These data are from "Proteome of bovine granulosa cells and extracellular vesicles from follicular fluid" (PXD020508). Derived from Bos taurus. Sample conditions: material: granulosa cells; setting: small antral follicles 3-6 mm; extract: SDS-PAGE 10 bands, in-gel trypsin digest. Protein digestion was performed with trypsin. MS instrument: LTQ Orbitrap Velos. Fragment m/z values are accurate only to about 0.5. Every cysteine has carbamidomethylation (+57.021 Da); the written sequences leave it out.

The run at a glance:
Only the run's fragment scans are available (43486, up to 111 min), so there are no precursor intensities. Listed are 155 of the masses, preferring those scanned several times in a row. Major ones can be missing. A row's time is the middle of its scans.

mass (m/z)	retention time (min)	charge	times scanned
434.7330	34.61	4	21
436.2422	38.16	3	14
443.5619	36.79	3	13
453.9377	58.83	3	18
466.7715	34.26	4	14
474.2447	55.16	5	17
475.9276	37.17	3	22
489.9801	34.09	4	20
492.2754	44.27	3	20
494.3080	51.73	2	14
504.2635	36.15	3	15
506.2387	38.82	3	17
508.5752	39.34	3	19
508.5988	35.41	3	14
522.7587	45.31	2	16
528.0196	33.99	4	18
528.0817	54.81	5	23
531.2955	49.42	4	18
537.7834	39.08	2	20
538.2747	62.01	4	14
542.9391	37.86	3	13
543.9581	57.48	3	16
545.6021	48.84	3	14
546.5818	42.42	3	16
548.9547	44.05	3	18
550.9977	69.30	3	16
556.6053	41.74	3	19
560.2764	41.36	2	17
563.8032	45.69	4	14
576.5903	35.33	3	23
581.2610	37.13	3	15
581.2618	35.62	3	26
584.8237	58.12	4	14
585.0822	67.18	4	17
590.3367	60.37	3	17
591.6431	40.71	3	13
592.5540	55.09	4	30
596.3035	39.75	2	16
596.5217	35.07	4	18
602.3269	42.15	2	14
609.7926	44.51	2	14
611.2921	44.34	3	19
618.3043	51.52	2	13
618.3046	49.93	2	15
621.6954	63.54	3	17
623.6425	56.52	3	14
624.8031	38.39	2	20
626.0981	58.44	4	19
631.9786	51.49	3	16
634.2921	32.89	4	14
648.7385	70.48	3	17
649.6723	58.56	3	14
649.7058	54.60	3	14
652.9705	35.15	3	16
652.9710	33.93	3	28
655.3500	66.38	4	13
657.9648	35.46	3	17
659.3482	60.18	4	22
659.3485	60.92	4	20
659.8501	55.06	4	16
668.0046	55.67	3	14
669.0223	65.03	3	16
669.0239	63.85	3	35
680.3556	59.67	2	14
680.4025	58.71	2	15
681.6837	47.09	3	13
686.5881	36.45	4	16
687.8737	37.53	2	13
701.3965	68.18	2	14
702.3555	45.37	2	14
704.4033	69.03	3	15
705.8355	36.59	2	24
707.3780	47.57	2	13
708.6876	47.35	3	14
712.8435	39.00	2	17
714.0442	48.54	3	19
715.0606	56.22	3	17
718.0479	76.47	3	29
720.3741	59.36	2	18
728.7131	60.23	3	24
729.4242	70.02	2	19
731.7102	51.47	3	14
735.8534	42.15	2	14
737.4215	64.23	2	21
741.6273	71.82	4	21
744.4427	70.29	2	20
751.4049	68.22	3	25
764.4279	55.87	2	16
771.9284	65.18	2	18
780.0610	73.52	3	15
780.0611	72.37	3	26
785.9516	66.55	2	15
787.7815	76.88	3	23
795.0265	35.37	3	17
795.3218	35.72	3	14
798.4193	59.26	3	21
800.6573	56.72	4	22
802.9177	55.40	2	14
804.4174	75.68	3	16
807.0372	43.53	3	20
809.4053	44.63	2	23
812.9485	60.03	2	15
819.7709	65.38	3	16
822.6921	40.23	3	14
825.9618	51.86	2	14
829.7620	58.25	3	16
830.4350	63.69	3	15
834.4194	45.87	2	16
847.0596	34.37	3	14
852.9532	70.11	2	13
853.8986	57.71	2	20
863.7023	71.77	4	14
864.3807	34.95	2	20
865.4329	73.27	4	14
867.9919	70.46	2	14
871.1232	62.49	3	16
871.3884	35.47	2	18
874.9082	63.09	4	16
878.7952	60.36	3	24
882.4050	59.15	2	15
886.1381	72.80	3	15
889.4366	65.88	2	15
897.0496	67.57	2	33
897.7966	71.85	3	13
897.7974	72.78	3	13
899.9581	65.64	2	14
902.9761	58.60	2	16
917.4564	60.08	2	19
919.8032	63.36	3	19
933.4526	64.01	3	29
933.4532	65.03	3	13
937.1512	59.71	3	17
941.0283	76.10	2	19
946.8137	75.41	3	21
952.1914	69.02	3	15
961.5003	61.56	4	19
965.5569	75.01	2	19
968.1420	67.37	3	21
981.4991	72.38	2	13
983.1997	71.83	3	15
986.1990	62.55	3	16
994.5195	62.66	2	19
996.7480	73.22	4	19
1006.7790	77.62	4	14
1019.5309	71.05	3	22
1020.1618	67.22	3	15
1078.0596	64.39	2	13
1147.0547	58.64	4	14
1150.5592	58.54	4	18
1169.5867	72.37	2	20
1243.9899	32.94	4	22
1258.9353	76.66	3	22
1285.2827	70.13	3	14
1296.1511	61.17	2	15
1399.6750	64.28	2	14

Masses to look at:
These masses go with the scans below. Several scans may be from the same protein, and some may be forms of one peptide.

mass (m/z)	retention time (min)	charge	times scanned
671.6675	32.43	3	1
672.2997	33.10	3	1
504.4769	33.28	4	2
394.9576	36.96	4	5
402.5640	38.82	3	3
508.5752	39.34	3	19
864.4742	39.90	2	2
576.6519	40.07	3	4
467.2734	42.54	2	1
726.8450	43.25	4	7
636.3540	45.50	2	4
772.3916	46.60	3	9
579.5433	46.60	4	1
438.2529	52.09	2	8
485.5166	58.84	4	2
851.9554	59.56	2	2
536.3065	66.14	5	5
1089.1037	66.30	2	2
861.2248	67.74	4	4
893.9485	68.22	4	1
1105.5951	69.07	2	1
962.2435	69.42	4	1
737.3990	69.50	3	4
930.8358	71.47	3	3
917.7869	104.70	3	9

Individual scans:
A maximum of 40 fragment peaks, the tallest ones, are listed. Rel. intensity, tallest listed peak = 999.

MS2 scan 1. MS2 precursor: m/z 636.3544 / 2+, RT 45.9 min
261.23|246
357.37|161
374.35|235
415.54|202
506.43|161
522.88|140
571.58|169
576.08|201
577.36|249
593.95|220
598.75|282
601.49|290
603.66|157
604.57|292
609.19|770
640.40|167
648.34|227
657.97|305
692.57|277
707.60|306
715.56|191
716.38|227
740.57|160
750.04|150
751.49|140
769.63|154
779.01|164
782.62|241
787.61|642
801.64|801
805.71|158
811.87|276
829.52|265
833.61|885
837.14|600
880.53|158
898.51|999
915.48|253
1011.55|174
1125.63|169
Leading candidate: IM[Oxidation]IPQKTSPLQ
Reliability: firm
Lower-ranked matches: -
Peak annotations:
- 898.51: y8
- 801.64: y7
- 915.48: b8
- 261.23: b2
- 374.35: b3
- 1011.55: y9
- 1125.63: b10
- 506.43: y9++
- 357.37: y3
- 880.53: y8-H2O

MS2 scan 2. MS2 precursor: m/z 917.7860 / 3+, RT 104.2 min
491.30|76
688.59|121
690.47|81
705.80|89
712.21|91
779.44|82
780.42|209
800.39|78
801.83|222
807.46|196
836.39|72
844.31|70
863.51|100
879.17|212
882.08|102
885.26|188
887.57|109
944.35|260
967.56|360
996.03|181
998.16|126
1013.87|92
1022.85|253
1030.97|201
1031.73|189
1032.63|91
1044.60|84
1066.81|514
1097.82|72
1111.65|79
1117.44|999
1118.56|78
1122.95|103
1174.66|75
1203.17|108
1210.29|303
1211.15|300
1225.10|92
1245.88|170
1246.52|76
Leading candidate: FNAWTAQTNSASEWLQIDLGSQKR
Reliability: good
Lower-ranked matches: -
Peak annotations:
- 1117.44: b20++ or y20++
- 1066.81: y19++
- 1210.29: y21++
- 780.42: y13++
- 1030.97: y18++
- 1245.88: y22++
- 688.59: y6
- 1225.10: b22++
- 1044.60: y9
- 491.30: a4
- 1174.66: b11-H2O

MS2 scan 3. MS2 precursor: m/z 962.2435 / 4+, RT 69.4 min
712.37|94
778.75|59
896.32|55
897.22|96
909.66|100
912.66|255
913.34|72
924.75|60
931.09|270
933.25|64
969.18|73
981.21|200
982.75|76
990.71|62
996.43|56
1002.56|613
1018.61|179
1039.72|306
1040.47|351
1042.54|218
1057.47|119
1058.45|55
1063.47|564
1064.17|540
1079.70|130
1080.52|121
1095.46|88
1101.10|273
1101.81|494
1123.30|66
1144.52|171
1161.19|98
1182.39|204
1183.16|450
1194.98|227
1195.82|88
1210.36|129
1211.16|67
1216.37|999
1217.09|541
Leading candidate: SLTDELALVDVLEDKLKGEM[Oxidation]M[Oxidation]DLQHGSLFLQTPK
Reliability: good
Lower-ranked matches: -
Peak annotations:
- 1063.47: y28+++
- 1039.72: y27+++
- 1101.10: y29+++
- 1182.39: b21++ or y31+++
- 1057.47: b10
- 712.37: b7-H2O
- 982.75: y17++
- 990.71: y9
- 778.75: y20+++
- 1058.45: b10 isotope

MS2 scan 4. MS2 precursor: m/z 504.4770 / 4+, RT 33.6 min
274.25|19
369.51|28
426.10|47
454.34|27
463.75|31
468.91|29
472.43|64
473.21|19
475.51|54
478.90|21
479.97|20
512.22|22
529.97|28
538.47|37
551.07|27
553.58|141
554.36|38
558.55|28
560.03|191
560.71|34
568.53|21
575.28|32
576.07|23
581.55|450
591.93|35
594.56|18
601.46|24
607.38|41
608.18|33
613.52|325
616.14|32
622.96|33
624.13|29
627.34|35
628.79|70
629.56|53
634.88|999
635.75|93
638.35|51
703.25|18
Leading candidate: LCERGEASKEDIDM[Oxidation]AM[Oxidation]K
Reliability: firm
Lower-ranked matches: -
Peak annotations:
- 634.88: y16+++
- 616.14: b5
- 512.22: y4

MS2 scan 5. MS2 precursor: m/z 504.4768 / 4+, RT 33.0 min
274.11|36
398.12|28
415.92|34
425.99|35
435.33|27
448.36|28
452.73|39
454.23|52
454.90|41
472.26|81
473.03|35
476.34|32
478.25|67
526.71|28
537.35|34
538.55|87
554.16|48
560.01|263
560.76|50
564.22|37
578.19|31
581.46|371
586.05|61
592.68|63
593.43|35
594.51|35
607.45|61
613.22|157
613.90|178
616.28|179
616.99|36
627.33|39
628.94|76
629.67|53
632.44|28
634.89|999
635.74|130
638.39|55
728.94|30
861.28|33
Leading candidate: LCERGEASKEDIDM[Oxidation]AM[Oxidation]K
Reliability: firm
Lower-ranked matches: -
Peak annotations:
- 634.89: y16+++
- 616.28: b5
- 538.55: y14+++
- 638.39: b11++
- 627.33: y5
- 274.11: b2
- 728.94: y13++

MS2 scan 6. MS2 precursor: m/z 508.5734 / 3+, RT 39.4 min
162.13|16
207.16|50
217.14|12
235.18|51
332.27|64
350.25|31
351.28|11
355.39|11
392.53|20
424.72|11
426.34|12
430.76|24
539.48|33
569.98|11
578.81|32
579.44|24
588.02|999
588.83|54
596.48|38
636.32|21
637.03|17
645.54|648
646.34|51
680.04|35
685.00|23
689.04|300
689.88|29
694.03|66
Leading candidate: FSDPSGSSYVAAAHK
Reliability: firm
Lower-ranked matches: -
Peak annotations:
- 588.02: y12++
- 645.54: y13++
- 689.04: y14++
- 332.27: b3-H2O
- 235.18: b2
- 207.16: a2
- 596.48: y6
- 539.48: y11++
- 350.25: b3
- 430.76: y13+++
- 351.28: b3 isotope

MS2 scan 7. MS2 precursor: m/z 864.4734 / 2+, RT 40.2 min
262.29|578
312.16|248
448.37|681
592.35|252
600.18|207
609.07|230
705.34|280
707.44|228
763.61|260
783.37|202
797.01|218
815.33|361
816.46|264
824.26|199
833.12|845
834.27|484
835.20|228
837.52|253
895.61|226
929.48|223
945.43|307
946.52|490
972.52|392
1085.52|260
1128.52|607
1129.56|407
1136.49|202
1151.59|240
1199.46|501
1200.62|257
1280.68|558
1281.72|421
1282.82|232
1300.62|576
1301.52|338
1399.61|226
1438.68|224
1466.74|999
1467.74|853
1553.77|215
Leading candidate: IVVVTAGVRQQEGESR
Reliability: firm
Lower-ranked matches: -
Peak annotations:
- 1466.74: b14
- 1467.74: b14 isotope
- 833.12: y7
- 448.37: y4 or b9++
- 262.29: y2
- 1280.68: b12
- 834.27: y7 isotope
- 1281.72: b12 isotope
- 705.34: y6
- 312.16: b3
- 1151.59: b11
- 609.07: y11++
- 895.61: b9
- 1399.61: y13-NH3
- 1438.68: a14
- 1553.77: b15

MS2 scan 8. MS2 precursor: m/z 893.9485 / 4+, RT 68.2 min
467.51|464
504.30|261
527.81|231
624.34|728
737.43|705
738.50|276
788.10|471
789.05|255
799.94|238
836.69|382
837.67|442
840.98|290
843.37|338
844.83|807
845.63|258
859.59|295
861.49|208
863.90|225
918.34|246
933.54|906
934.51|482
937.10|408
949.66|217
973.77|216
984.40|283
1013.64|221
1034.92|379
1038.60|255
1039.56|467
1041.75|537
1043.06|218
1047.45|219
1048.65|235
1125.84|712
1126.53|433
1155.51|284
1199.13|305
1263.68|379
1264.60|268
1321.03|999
Leading candidate: YKLDKENYPIFYLFQDGDFENPVLYSGAVK
Reliability: good
Lower-ranked matches: -
Peak annotations:
- 1321.03: b21++
- 933.54: y9
- 624.34: y6
- 1125.84: b18++
- 737.43: y7
- 934.51: y9 isotope
- 788.10: b12++
- 1039.56: b16++
- 467.51: y9++
- 836.69: y8
- 1263.68: b20++
- 1199.13: b19++
- 1155.51: y20++
- 738.50: y7 isotope
- 799.94: b19+++
- 527.81: b8++
- 1047.45: y10

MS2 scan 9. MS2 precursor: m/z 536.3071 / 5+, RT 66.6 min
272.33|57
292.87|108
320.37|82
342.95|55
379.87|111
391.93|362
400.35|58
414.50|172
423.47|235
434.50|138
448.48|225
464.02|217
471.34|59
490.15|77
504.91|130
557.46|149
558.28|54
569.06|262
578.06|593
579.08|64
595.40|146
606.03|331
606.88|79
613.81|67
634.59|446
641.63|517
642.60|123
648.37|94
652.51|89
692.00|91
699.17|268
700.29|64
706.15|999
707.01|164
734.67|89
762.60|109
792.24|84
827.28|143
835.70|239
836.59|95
Leading candidate: IIRFHDIISDAEIEVVKDLAKPR
Reliability: firm
Lower-ranked matches: -
Peak annotations:
- 706.15: b12++
- 578.06: y10++
- 641.63: b11++
- 634.59: y11++
- 391.93: b6++
- 606.03: b10++
- 699.17: y12++ or y6
- 835.70: y15++
- 423.47: y11+++
- 448.48: b7++
- 464.02: y8++
- 414.50: y7++
- 557.46: y15+++
- 595.40: y16+++
- 827.28: b14++ or y7
- 504.91: b8++
- 762.60: b13++
- 292.87: y5++
- 734.67: y13++
- 792.24: y14++
- 490.15: y13+++
- 471.34: y4
- 400.35: y3
- 272.33: y2

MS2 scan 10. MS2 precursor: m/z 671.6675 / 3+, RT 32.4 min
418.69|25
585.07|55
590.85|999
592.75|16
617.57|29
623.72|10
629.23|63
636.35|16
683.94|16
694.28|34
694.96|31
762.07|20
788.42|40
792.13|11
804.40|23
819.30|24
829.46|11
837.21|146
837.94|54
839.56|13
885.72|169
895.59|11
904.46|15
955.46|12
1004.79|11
Leading candidate: AGDPPSTPGAASTSQAASSPKK
Reliability: good
Lower-ranked matches: -
Peak annotations:
- 590.85: y19+++
- 885.72: y19++
- 837.21: y18++
- 629.23: y20+++
- 788.42: y17++
- 694.28: y15++

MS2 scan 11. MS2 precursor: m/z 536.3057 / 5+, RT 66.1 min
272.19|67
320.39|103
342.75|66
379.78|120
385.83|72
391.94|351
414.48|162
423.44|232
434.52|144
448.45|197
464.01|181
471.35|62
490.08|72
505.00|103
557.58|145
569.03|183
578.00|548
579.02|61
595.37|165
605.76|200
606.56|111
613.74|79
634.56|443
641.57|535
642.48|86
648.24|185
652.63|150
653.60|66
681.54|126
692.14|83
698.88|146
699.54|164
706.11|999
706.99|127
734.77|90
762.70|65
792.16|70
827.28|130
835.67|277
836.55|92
Same precursor as scan 9 and at about the same time. The peaks in common include scan 9's y10++, y11++, y11+++, y13++, y13+++, y14++, y15++ and y15+++.
Leading candidate: IIRFHDIISDAEIEVVKDLAKPR
Reliability: firm
Lower-ranked matches: -
Peak annotations:
- 706.11: b12++
- 578.00: y10++
- 641.57: b11++
- 634.56: y11++
- 391.94: b6++
- 835.67: y15++
- 423.44: y11+++
- 605.76: b10++
- 448.45: b7++
- 464.01: y8++
- 699.54: y6
- 414.48: y7++
- 698.88: y12++ or b18+++
- 557.58: y15+++
- 827.28: b14++ or y7
- 505.00: b8++
- 734.77: y13++
- 490.08: y13+++
- 792.16: y14++
- 272.19: y2
- 762.70: b13++
- 471.35: y4

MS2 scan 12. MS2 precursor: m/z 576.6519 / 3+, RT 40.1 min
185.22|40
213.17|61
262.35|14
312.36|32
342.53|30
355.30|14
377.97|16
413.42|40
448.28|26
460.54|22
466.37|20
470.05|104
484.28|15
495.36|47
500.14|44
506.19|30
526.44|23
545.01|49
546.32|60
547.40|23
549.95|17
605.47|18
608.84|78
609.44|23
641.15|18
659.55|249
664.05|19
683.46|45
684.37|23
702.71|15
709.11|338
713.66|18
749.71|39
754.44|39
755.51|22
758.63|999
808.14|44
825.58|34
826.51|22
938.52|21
Leading candidate: IVVVTAGVRQQEGESR
Reliability: firm
Lower-ranked matches: -
Peak annotations:
- 758.63: y14++
- 709.11: y13++
- 659.55: y12++
- 608.84: y11++
- 213.17: b2
- 545.01: y9++
- 808.14: y15++
- 185.22: a2
- 312.36: b3
- 448.28: y4

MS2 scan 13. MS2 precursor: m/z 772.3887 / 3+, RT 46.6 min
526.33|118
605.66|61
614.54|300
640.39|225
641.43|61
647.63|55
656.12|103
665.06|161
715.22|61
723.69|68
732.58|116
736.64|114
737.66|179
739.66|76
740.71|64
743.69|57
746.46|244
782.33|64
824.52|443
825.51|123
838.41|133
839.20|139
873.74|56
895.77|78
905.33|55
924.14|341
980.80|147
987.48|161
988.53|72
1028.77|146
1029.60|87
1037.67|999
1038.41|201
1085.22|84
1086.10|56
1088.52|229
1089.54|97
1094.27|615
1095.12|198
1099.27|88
Leading candidate: KLNITREEQDTYALNSYTR
Reliability: firm
Lower-ranked matches: -
Peak annotations:
- 1037.67: y17++
- 1094.27: y18++
- 824.52: y7
- 924.14: y15++
- 614.54: b10++
- 746.46: b12++
- 1088.52: y9
- 640.39: y5
- 737.66: b12-H2O++
- 987.48: y8
- 665.06: b11++
- 980.80: y16++
- 1028.77: y17-H2O++
- 838.41: b14++
- 825.51: y7 isotope
- 526.33: y4
- 656.12: b11-H2O++
- 1089.54: y9 isotope
- 1085.22: y18-H2O++
- 895.77: b15++
- 988.53: y8 isotope
- 641.43: y5 isotope
- 873.74: y14++

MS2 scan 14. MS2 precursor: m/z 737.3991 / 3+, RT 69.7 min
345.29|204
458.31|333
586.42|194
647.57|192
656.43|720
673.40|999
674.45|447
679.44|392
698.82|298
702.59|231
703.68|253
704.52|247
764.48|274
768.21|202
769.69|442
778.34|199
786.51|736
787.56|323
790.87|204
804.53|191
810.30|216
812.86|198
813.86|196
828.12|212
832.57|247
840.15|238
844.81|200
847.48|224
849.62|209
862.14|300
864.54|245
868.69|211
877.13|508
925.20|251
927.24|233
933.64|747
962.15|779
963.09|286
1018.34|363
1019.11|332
Leading candidate: FSIKSNYELNDILSQLGIR
Reliability: firm
Lower-ranked matches: -
Peak annotations:
- 673.40: y6
- 962.15: b17++
- 933.64: b16++
- 786.51: y7
- 656.43: b11++
- 877.13: b15++
- 674.45: y6 isotope
- 769.69: b13++
- 1018.34: b18++
- 458.31: y4
- 787.56: y7 isotope
- 345.29: y3
- 812.86: b14++
- 586.42: y5

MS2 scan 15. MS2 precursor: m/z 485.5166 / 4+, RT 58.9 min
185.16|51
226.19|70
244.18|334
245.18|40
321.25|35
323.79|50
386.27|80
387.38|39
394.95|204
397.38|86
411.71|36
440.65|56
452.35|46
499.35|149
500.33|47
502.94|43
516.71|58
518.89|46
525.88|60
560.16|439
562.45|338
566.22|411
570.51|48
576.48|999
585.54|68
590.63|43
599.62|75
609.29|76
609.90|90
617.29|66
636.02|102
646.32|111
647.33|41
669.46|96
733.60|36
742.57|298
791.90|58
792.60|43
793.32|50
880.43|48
Leading candidate: LVDKNVFSFFLNRDPK
Reliability: firm
Lower-ranked matches: -
Peak annotations:
- 576.48: y14+++
- 566.22: b14+++
- 562.45: y9++
- 244.18: y2
- 742.57: y6 or y12++
- 636.02: y10++
- 669.46: b6
- 599.62: b10++
- 226.19: y2-H2O
- 525.88: b9++
- 185.16: a2
- 570.51: b5
- 452.35: b8++
- 518.89: y8++

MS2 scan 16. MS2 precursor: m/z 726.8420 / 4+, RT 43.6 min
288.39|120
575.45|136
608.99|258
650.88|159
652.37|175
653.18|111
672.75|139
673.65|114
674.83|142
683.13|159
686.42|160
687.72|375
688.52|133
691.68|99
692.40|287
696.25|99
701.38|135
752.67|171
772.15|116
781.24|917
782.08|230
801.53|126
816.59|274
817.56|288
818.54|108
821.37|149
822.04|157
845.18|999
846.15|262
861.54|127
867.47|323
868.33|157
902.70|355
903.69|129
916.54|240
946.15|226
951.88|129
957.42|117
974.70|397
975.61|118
Leading candidate: SAFHDKAAEGSDGAGAETEAGKLEASELR
Reliability: firm
Lower-ranked matches: -
Peak annotations:
- 845.18: y17++
- 781.24: y15++
- 974.70: y20++
- 902.70: y18++
- 867.47: y26+++
- 817.56: y7
- 816.59: y16++
- 608.99: b12++
- 916.54: b19++ or y27+++
- 946.15: y19++
- 752.67: y14++
- 686.42: b6
- 672.75: b14++
- 575.45: y5
- 701.38: b15++
- 951.88: b20++
- 801.53: b17++
- 288.39: y2 or y5++
- 957.42: b9
- 818.54: y7 isotope

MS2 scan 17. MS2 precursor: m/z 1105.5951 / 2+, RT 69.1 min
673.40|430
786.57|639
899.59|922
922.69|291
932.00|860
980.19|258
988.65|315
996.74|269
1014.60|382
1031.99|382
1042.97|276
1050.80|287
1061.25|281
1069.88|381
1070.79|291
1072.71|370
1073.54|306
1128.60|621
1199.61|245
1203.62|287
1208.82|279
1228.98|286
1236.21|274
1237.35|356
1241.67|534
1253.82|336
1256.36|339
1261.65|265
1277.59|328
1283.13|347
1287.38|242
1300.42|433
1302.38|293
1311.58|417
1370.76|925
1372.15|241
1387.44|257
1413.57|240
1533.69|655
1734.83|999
Leading candidate: FSIKSNYELNDILSQLGIR
Reliability: firm
Lower-ranked matches: -
Peak annotations:
- 1734.83: y15
- 1370.76: y12
- 899.59: y8
- 932.00: y16++
- 1533.69: y13
- 786.57: y7
- 1128.60: y10
- 1241.67: y11
- 673.40: y6
- 1311.58: b11
- 1031.99: y18++
- 1014.60: y9
- 988.65: y17++

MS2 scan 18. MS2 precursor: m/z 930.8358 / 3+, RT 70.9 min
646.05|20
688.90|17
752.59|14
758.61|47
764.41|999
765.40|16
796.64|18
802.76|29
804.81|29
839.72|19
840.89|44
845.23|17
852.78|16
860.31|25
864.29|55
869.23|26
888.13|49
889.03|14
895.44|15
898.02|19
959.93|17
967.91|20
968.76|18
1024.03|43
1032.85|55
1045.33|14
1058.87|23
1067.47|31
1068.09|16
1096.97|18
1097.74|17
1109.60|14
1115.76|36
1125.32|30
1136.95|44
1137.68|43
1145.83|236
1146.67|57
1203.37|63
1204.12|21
Leading candidate: EAGQDPEEVVEVFLQALRAPRPALR
Reliability: good
Lower-ranked matches: -
Peak annotations:
- 764.41: y20+++
- 1145.83: y20++
- 1203.37: y21++
- 869.23: y15++

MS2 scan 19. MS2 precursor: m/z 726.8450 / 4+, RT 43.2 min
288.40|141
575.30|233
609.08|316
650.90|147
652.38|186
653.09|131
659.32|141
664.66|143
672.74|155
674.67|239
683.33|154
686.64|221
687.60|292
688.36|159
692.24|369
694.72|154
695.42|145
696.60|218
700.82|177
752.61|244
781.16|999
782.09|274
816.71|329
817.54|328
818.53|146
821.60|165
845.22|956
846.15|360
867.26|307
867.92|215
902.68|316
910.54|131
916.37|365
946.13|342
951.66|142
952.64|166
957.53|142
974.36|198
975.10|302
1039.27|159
The same precursor as scan 16 and at about the same time. Recurring here: scan 16's y14++, y15++, y16++, y17++, y18++, y19++, y20++ and y26+++.
Leading candidate: SAFHDKAAEGSDGAGAETEAGKLEASELR
Reliability: firm
Lower-ranked matches: -
Peak annotations:
- 781.16: y15++
- 845.22: y17++
- 916.37: b19++ or y27+++
- 946.13: y19++
- 816.71: y16++
- 609.08: b12++
- 902.68: y18++
- 867.26: y26+++
- 752.61: y14++
- 575.30: y5
- 974.36: y20++
- 652.38: y12++
- 821.60: y25+++
- 1039.27: y21++
- 672.74: b14++
- 957.53: b9
- 288.40: y2 or y5++

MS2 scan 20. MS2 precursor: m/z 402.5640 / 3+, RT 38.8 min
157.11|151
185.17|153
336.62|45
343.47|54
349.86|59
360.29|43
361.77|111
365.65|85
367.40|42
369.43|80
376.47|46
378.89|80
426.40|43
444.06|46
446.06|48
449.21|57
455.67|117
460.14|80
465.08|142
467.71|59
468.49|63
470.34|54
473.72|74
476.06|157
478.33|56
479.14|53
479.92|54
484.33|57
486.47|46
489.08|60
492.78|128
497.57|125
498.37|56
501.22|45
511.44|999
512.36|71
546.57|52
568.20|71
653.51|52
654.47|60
Leading candidate: ALAVNPRDPPR
Reliability: firm
Lower-ranked matches: -
Peak annotations:
- 511.44: y9++
- 476.06: y8++
- 185.17: b2
- 157.11: a2 or y1-H2O
- 361.77: b7++
- 369.43: y3 or y6++
- 484.33: y4
- 426.40: y7++

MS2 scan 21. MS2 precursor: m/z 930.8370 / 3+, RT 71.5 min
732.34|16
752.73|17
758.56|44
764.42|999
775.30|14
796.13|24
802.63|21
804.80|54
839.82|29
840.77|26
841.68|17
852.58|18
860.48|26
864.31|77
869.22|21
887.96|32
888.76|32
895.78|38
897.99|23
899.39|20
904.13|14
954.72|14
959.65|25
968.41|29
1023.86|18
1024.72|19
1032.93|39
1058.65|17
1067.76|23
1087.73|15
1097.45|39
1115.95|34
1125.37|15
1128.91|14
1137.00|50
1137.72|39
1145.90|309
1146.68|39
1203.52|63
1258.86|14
Same precursor as scan 18. Shared peaks include that scan's y15++, y20++ and y20+++.
Leading candidate: EAGQDPEEVVEVFLQALRAPRPALR
Reliability: good
Lower-ranked matches: -
Peak annotations:
- 764.42: y20+++
- 1145.90: y20++
- 869.22: y15++

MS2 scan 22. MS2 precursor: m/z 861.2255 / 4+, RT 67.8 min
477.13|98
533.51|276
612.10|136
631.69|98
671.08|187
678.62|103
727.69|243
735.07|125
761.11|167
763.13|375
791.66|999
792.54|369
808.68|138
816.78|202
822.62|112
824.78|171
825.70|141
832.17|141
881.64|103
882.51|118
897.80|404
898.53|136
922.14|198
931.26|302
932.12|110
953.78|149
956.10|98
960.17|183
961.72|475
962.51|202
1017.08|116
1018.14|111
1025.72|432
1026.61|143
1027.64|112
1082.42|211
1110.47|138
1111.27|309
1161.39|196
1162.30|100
Leading candidate: IVRVPADLGAETGLQQLVGALCDLPRPEGLQR
Reliability: good
Lower-ranked matches: -
Peak annotations:
- 791.66: y14++
- 961.72: y17++
- 1025.72: y18++
- 897.80: y16++
- 763.13: y13++
- 931.26: b18++
- 533.51: y9++
- 1082.42: y19++
- 922.14: b18-H2O++
- 1161.39: y21++
- 671.08: y11++
- 761.11: b15++
- 1110.47: y20++ or y31+++
- 612.10: b12++
- 881.64: b17++

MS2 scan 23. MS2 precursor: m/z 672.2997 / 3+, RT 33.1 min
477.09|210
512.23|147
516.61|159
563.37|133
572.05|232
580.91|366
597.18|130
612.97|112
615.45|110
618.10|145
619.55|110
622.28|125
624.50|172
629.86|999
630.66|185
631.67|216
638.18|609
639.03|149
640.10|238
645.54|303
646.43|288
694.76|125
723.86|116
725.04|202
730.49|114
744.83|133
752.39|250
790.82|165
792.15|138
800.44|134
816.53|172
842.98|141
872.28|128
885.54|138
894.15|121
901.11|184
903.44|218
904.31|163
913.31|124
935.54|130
Leading candidate: LCERGEASKEDIDM[Oxidation]AM[Oxidation]K
Reliability: firm
Lower-ranked matches: -
Peak annotations:
- 638.18: b11++
- 580.91: b10++
- 752.39: b13++
- 903.44: b8
- 816.53: b7
- 516.61: b9++
- 512.23: y4

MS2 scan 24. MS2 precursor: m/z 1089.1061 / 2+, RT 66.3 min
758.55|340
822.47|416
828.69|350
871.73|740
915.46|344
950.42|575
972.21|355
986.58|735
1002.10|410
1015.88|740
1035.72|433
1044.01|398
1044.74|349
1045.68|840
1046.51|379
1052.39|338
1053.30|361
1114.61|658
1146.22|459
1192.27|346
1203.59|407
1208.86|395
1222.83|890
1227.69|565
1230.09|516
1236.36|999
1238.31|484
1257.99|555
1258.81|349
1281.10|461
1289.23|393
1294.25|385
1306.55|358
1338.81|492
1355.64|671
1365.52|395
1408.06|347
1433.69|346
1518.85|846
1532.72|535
Leading candidate: FSISSHYQLKDILSQLGIK
Reliability: firm
Lower-ranked matches: -
Peak annotations:
- 1518.85: y13
- 986.58: y9
- 1114.61: y10
- 950.42: b8
- 1227.69: y11
- 1532.72: b13
- 822.47: b7
- 1306.55: b11
- 972.21: y17++
- 828.69: y14++
- 915.46: y16++
- 758.55: y7

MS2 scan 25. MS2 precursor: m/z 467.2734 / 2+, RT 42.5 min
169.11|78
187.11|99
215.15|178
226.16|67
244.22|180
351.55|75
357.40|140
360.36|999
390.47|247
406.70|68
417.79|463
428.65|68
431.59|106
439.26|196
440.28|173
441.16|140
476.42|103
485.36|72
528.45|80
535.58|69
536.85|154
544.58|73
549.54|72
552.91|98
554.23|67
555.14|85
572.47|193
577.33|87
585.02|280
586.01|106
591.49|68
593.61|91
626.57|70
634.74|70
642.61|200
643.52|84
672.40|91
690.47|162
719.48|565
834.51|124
Leading candidate: VDFSKIPK
Reliability: firm
Lower-ranked matches: -
Peak annotations:
- 360.36: y6++
- 719.48: y6
- 417.79: y7++
- 572.47: y5
- 244.22: y2
- 215.15: b2
- 690.47: b6
- 357.40: y3
- 834.51: y7
- 187.11: a2
- 672.40: b6-H2O
- 577.33: b5
- 485.36: y4
- 226.16: y2-H2O

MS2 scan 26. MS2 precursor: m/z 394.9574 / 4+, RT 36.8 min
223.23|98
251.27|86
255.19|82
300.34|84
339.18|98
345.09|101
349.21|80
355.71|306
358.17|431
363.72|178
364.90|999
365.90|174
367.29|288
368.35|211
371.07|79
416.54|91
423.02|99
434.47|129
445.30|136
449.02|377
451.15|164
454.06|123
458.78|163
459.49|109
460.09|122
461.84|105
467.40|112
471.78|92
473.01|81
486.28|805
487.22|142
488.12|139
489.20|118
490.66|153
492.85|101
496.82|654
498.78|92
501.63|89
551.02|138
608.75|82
Leading candidate: TEASPSSAAVSSLIEK
Reliability: good
Lower-ranked matches: -
Peak annotations:
- 486.28: b5
- 487.22: b5 isotope
- 459.49: y9++

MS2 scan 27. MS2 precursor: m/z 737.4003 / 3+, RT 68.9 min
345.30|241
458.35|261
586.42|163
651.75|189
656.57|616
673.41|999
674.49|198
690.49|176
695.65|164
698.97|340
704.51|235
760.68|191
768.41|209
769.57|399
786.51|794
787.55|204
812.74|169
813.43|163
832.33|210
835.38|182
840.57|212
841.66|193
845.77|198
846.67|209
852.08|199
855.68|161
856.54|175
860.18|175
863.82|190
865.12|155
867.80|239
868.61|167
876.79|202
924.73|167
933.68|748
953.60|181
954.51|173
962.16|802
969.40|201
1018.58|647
The same precursor as scan 14. Recurring here: that scan's b16++, b17++, b18++, y3, y4, y5, y6 and y7.
Leading candidate: FSIKSNYELNDILSQLGIR
Reliability: firm
Lower-ranked matches: -
Peak annotations:
- 673.41: y6
- 962.16: b17++
- 786.51: y7
- 933.68: b16++
- 1018.58: b18++
- 656.57: b11++
- 769.57: b13++
- 458.35: y4
- 345.30: y3
- 840.57: b7
- 787.55: y7 isotope
- 969.40: b8
- 674.49: y6 isotope
- 924.73: b16-H2O++
- 586.42: y5

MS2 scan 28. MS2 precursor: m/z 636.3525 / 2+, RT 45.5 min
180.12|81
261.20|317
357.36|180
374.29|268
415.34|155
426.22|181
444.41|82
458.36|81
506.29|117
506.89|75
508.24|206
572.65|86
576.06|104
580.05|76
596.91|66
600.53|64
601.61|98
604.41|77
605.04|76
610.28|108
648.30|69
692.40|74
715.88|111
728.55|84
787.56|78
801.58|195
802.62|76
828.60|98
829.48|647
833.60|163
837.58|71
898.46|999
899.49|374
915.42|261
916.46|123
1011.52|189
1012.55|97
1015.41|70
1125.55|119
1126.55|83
The same precursor as scan 1 and at about the same time. Shared peaks include scan 1's b3, b8, b10, y3, y7, y8, y9 and y9++.
Leading candidate: IM[Oxidation]IPQKTSPLQ
Reliability: firm
Lower-ranked matches: -
Peak annotations:
- 898.46: y8
- 899.49: y8 isotope
- 261.20: b2
- 374.29: b3
- 915.42: b8
- 801.58: y7
- 1011.52: y9
- 426.22: y4-H2O
- 357.36: y3
- 916.46: b8 isotope
- 1125.55: b10
- 506.29: y9++
- 828.60: b7
- 1126.55: b10 isotope
- 444.41: y4
- 458.36: b8++
- 580.05: y10++
- 802.62: y7 isotope

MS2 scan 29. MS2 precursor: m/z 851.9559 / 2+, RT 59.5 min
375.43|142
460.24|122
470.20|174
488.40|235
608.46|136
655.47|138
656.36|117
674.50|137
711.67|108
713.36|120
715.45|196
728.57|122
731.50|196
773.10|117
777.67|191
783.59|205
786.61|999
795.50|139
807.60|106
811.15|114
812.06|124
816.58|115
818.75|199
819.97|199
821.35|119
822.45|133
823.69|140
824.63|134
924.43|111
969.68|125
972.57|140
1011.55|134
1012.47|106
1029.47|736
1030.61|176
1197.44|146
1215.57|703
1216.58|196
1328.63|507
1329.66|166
Leading candidate: SADTLWGIQKDLKDL
Reliability: firm
Lower-ranked matches: -
Peak annotations:
- 786.61: b14++
- 1029.47: y9
- 1215.57: y10 or b11
- 1328.63: y11 or b12
- 488.40: y4 or b5
- 715.45: y12++
- 731.50: y6 or b7
- 1030.61: y9 isotope
- 470.20: b5-H2O
- 375.43: y3
- 972.57: b9 or y8
- 674.50: b6
- 608.46: y10++ or b11++
- 460.24: a5
- 713.36: b7-H2O or y6-H2O
- 773.10: y13++

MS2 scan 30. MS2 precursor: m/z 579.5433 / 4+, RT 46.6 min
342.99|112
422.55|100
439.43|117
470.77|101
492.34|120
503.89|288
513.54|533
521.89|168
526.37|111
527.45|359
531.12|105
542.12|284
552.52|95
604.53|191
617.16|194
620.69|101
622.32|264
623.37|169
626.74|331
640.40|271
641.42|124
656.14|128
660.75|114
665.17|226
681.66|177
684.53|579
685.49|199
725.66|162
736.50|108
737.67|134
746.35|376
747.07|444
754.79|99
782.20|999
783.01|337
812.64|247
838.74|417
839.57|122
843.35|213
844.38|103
The same neutral mass as scan 13, in a different charge state and at about the same time. Recurring here: scan 13's b11++, b12++, b14++, y4 and y5.
Leading candidate: KLNITREEQDTYALNSYTR
Reliability: good
Lower-ranked matches: -
Peak annotations:
- 782.20: b13++
- 838.74: b14++
- 746.35: b12++
- 626.74: b16+++
- 640.40: y5
- 622.32: y5-H2O
- 665.17: b11++
- 641.42: y5 isotope
- 439.43: y3
- 526.37: y4

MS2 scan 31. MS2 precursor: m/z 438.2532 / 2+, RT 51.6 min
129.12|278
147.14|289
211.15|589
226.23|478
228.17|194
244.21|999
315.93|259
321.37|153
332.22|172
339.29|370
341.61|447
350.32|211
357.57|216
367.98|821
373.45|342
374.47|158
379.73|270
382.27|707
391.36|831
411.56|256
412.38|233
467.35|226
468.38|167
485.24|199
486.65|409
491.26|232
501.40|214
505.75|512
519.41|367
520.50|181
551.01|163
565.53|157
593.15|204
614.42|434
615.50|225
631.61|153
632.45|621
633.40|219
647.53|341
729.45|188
Leading candidate: DIKQFPK
Reliability: firm
Lower-ranked matches: -
Peak annotations:
- 244.21: y2
- 391.36: y3
- 632.45: b5
- 211.15: b2-H2O
- 226.23: y2-H2O
- 614.42: b5-H2O
- 339.29: b3-H2O
- 519.41: y4
- 647.53: y5
- 147.14: y1
- 129.12: y1-H2O
- 467.35: b4-H2O
- 615.50: b5-H2O isotope
- 633.40: b5 isotope
- 501.40: y4-H2O
- 485.24: b4
- 729.45: b6

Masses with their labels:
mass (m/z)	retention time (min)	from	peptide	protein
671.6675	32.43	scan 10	AGDPPSTPGAASTSQAASSPKK	OPA3
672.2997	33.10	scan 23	LCERGEASKEDIDM[Oxidation]AM[Oxidation]K	HADH
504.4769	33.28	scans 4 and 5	LCERGEASKEDIDM[Oxidation]AM[Oxidation]K	HADH
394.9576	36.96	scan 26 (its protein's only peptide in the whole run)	TEASPSSAAVSSLIEK	FGD1 (rests on one peptide)
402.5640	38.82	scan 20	ALAVNPRDPPR	TLN1
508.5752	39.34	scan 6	FSDPSGSSYVAAAHK	HSD17B1
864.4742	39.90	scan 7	IVVVTAGVRQQEGESR	LDHB
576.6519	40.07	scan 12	IVVVTAGVRQQEGESR	LDHB
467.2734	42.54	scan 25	VDFSKIPK	ACAT1
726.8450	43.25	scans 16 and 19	SAFHDKAAEGSDGAGAETEAGKLEASELR	HSD17B1
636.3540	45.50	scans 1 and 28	IM[Oxidation]IPQKTSPLQ	NIPSNAP2
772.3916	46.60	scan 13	KLNITREEQDTYALNSYTR	ACAT1
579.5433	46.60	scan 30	KLNITREEQDTYALNSYTR	ACAT1
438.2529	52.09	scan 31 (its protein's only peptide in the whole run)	DIKQFPK	DIAPH2 (rests on one peptide)
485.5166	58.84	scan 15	LVDKNVFSFFLNRDPK	CTSD
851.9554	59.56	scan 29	SADTLWGIQKDLKDL	LDHB
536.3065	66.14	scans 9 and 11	IIRFHDIISDAEIEVVKDLAKPR	P4HA1
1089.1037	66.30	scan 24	FSISSHYQLKDILSQLGIK	SERPINA3-7
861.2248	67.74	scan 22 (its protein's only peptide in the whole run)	IVRVPADLGAETGLQQLVGALCDLPRPEGLQR	SPR (rests on one peptide)
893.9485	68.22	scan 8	YKLDKENYPIFYLFQDGDFENPVLYSGAVK	ERP29
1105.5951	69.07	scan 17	FSIKSNYELNDILSQLGIR	SERPINA3-1 (or a close relative)
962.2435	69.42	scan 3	SLTDELALVDVLEDKLKGEM[Oxidation]M[Oxidation]DLQHGSLFLQTPK	LDHB
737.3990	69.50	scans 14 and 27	FSIKSNYELNDILSQLGIR	SERPINA3-1 (or a close relative)
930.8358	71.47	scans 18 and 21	EAGQDPEEVVEVFLQALRAPRPALR	HSD17B1
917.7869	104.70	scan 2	FNAWTAQTNSASEWLQIDLGSQKR	MFGE8

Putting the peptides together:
- Scans 3, 7, 12 and 29: 3 peptides of L-lactate dehydrogenase B chain (LDHB, Q5E9B1). These scans cover residues 44-77, 92-107 and 320-334 of its 334 residues.
- Scans 6, 16, 18, 19 and 21: 3 peptides of Hydroxysteroid (17-beta) dehydrogenase 1 (HSD17B1, Q1JQD0). These scans cover residues 229-253 and 268-311 of its 317 residues.
- Scans 13, 25 and 30: 2 peptides of Acetyl-CoA acetyltransferase, mitochondrial (ACAT1, Q29RZ0). These scans cover residues 198-216 and 254-261 of its 422 residues.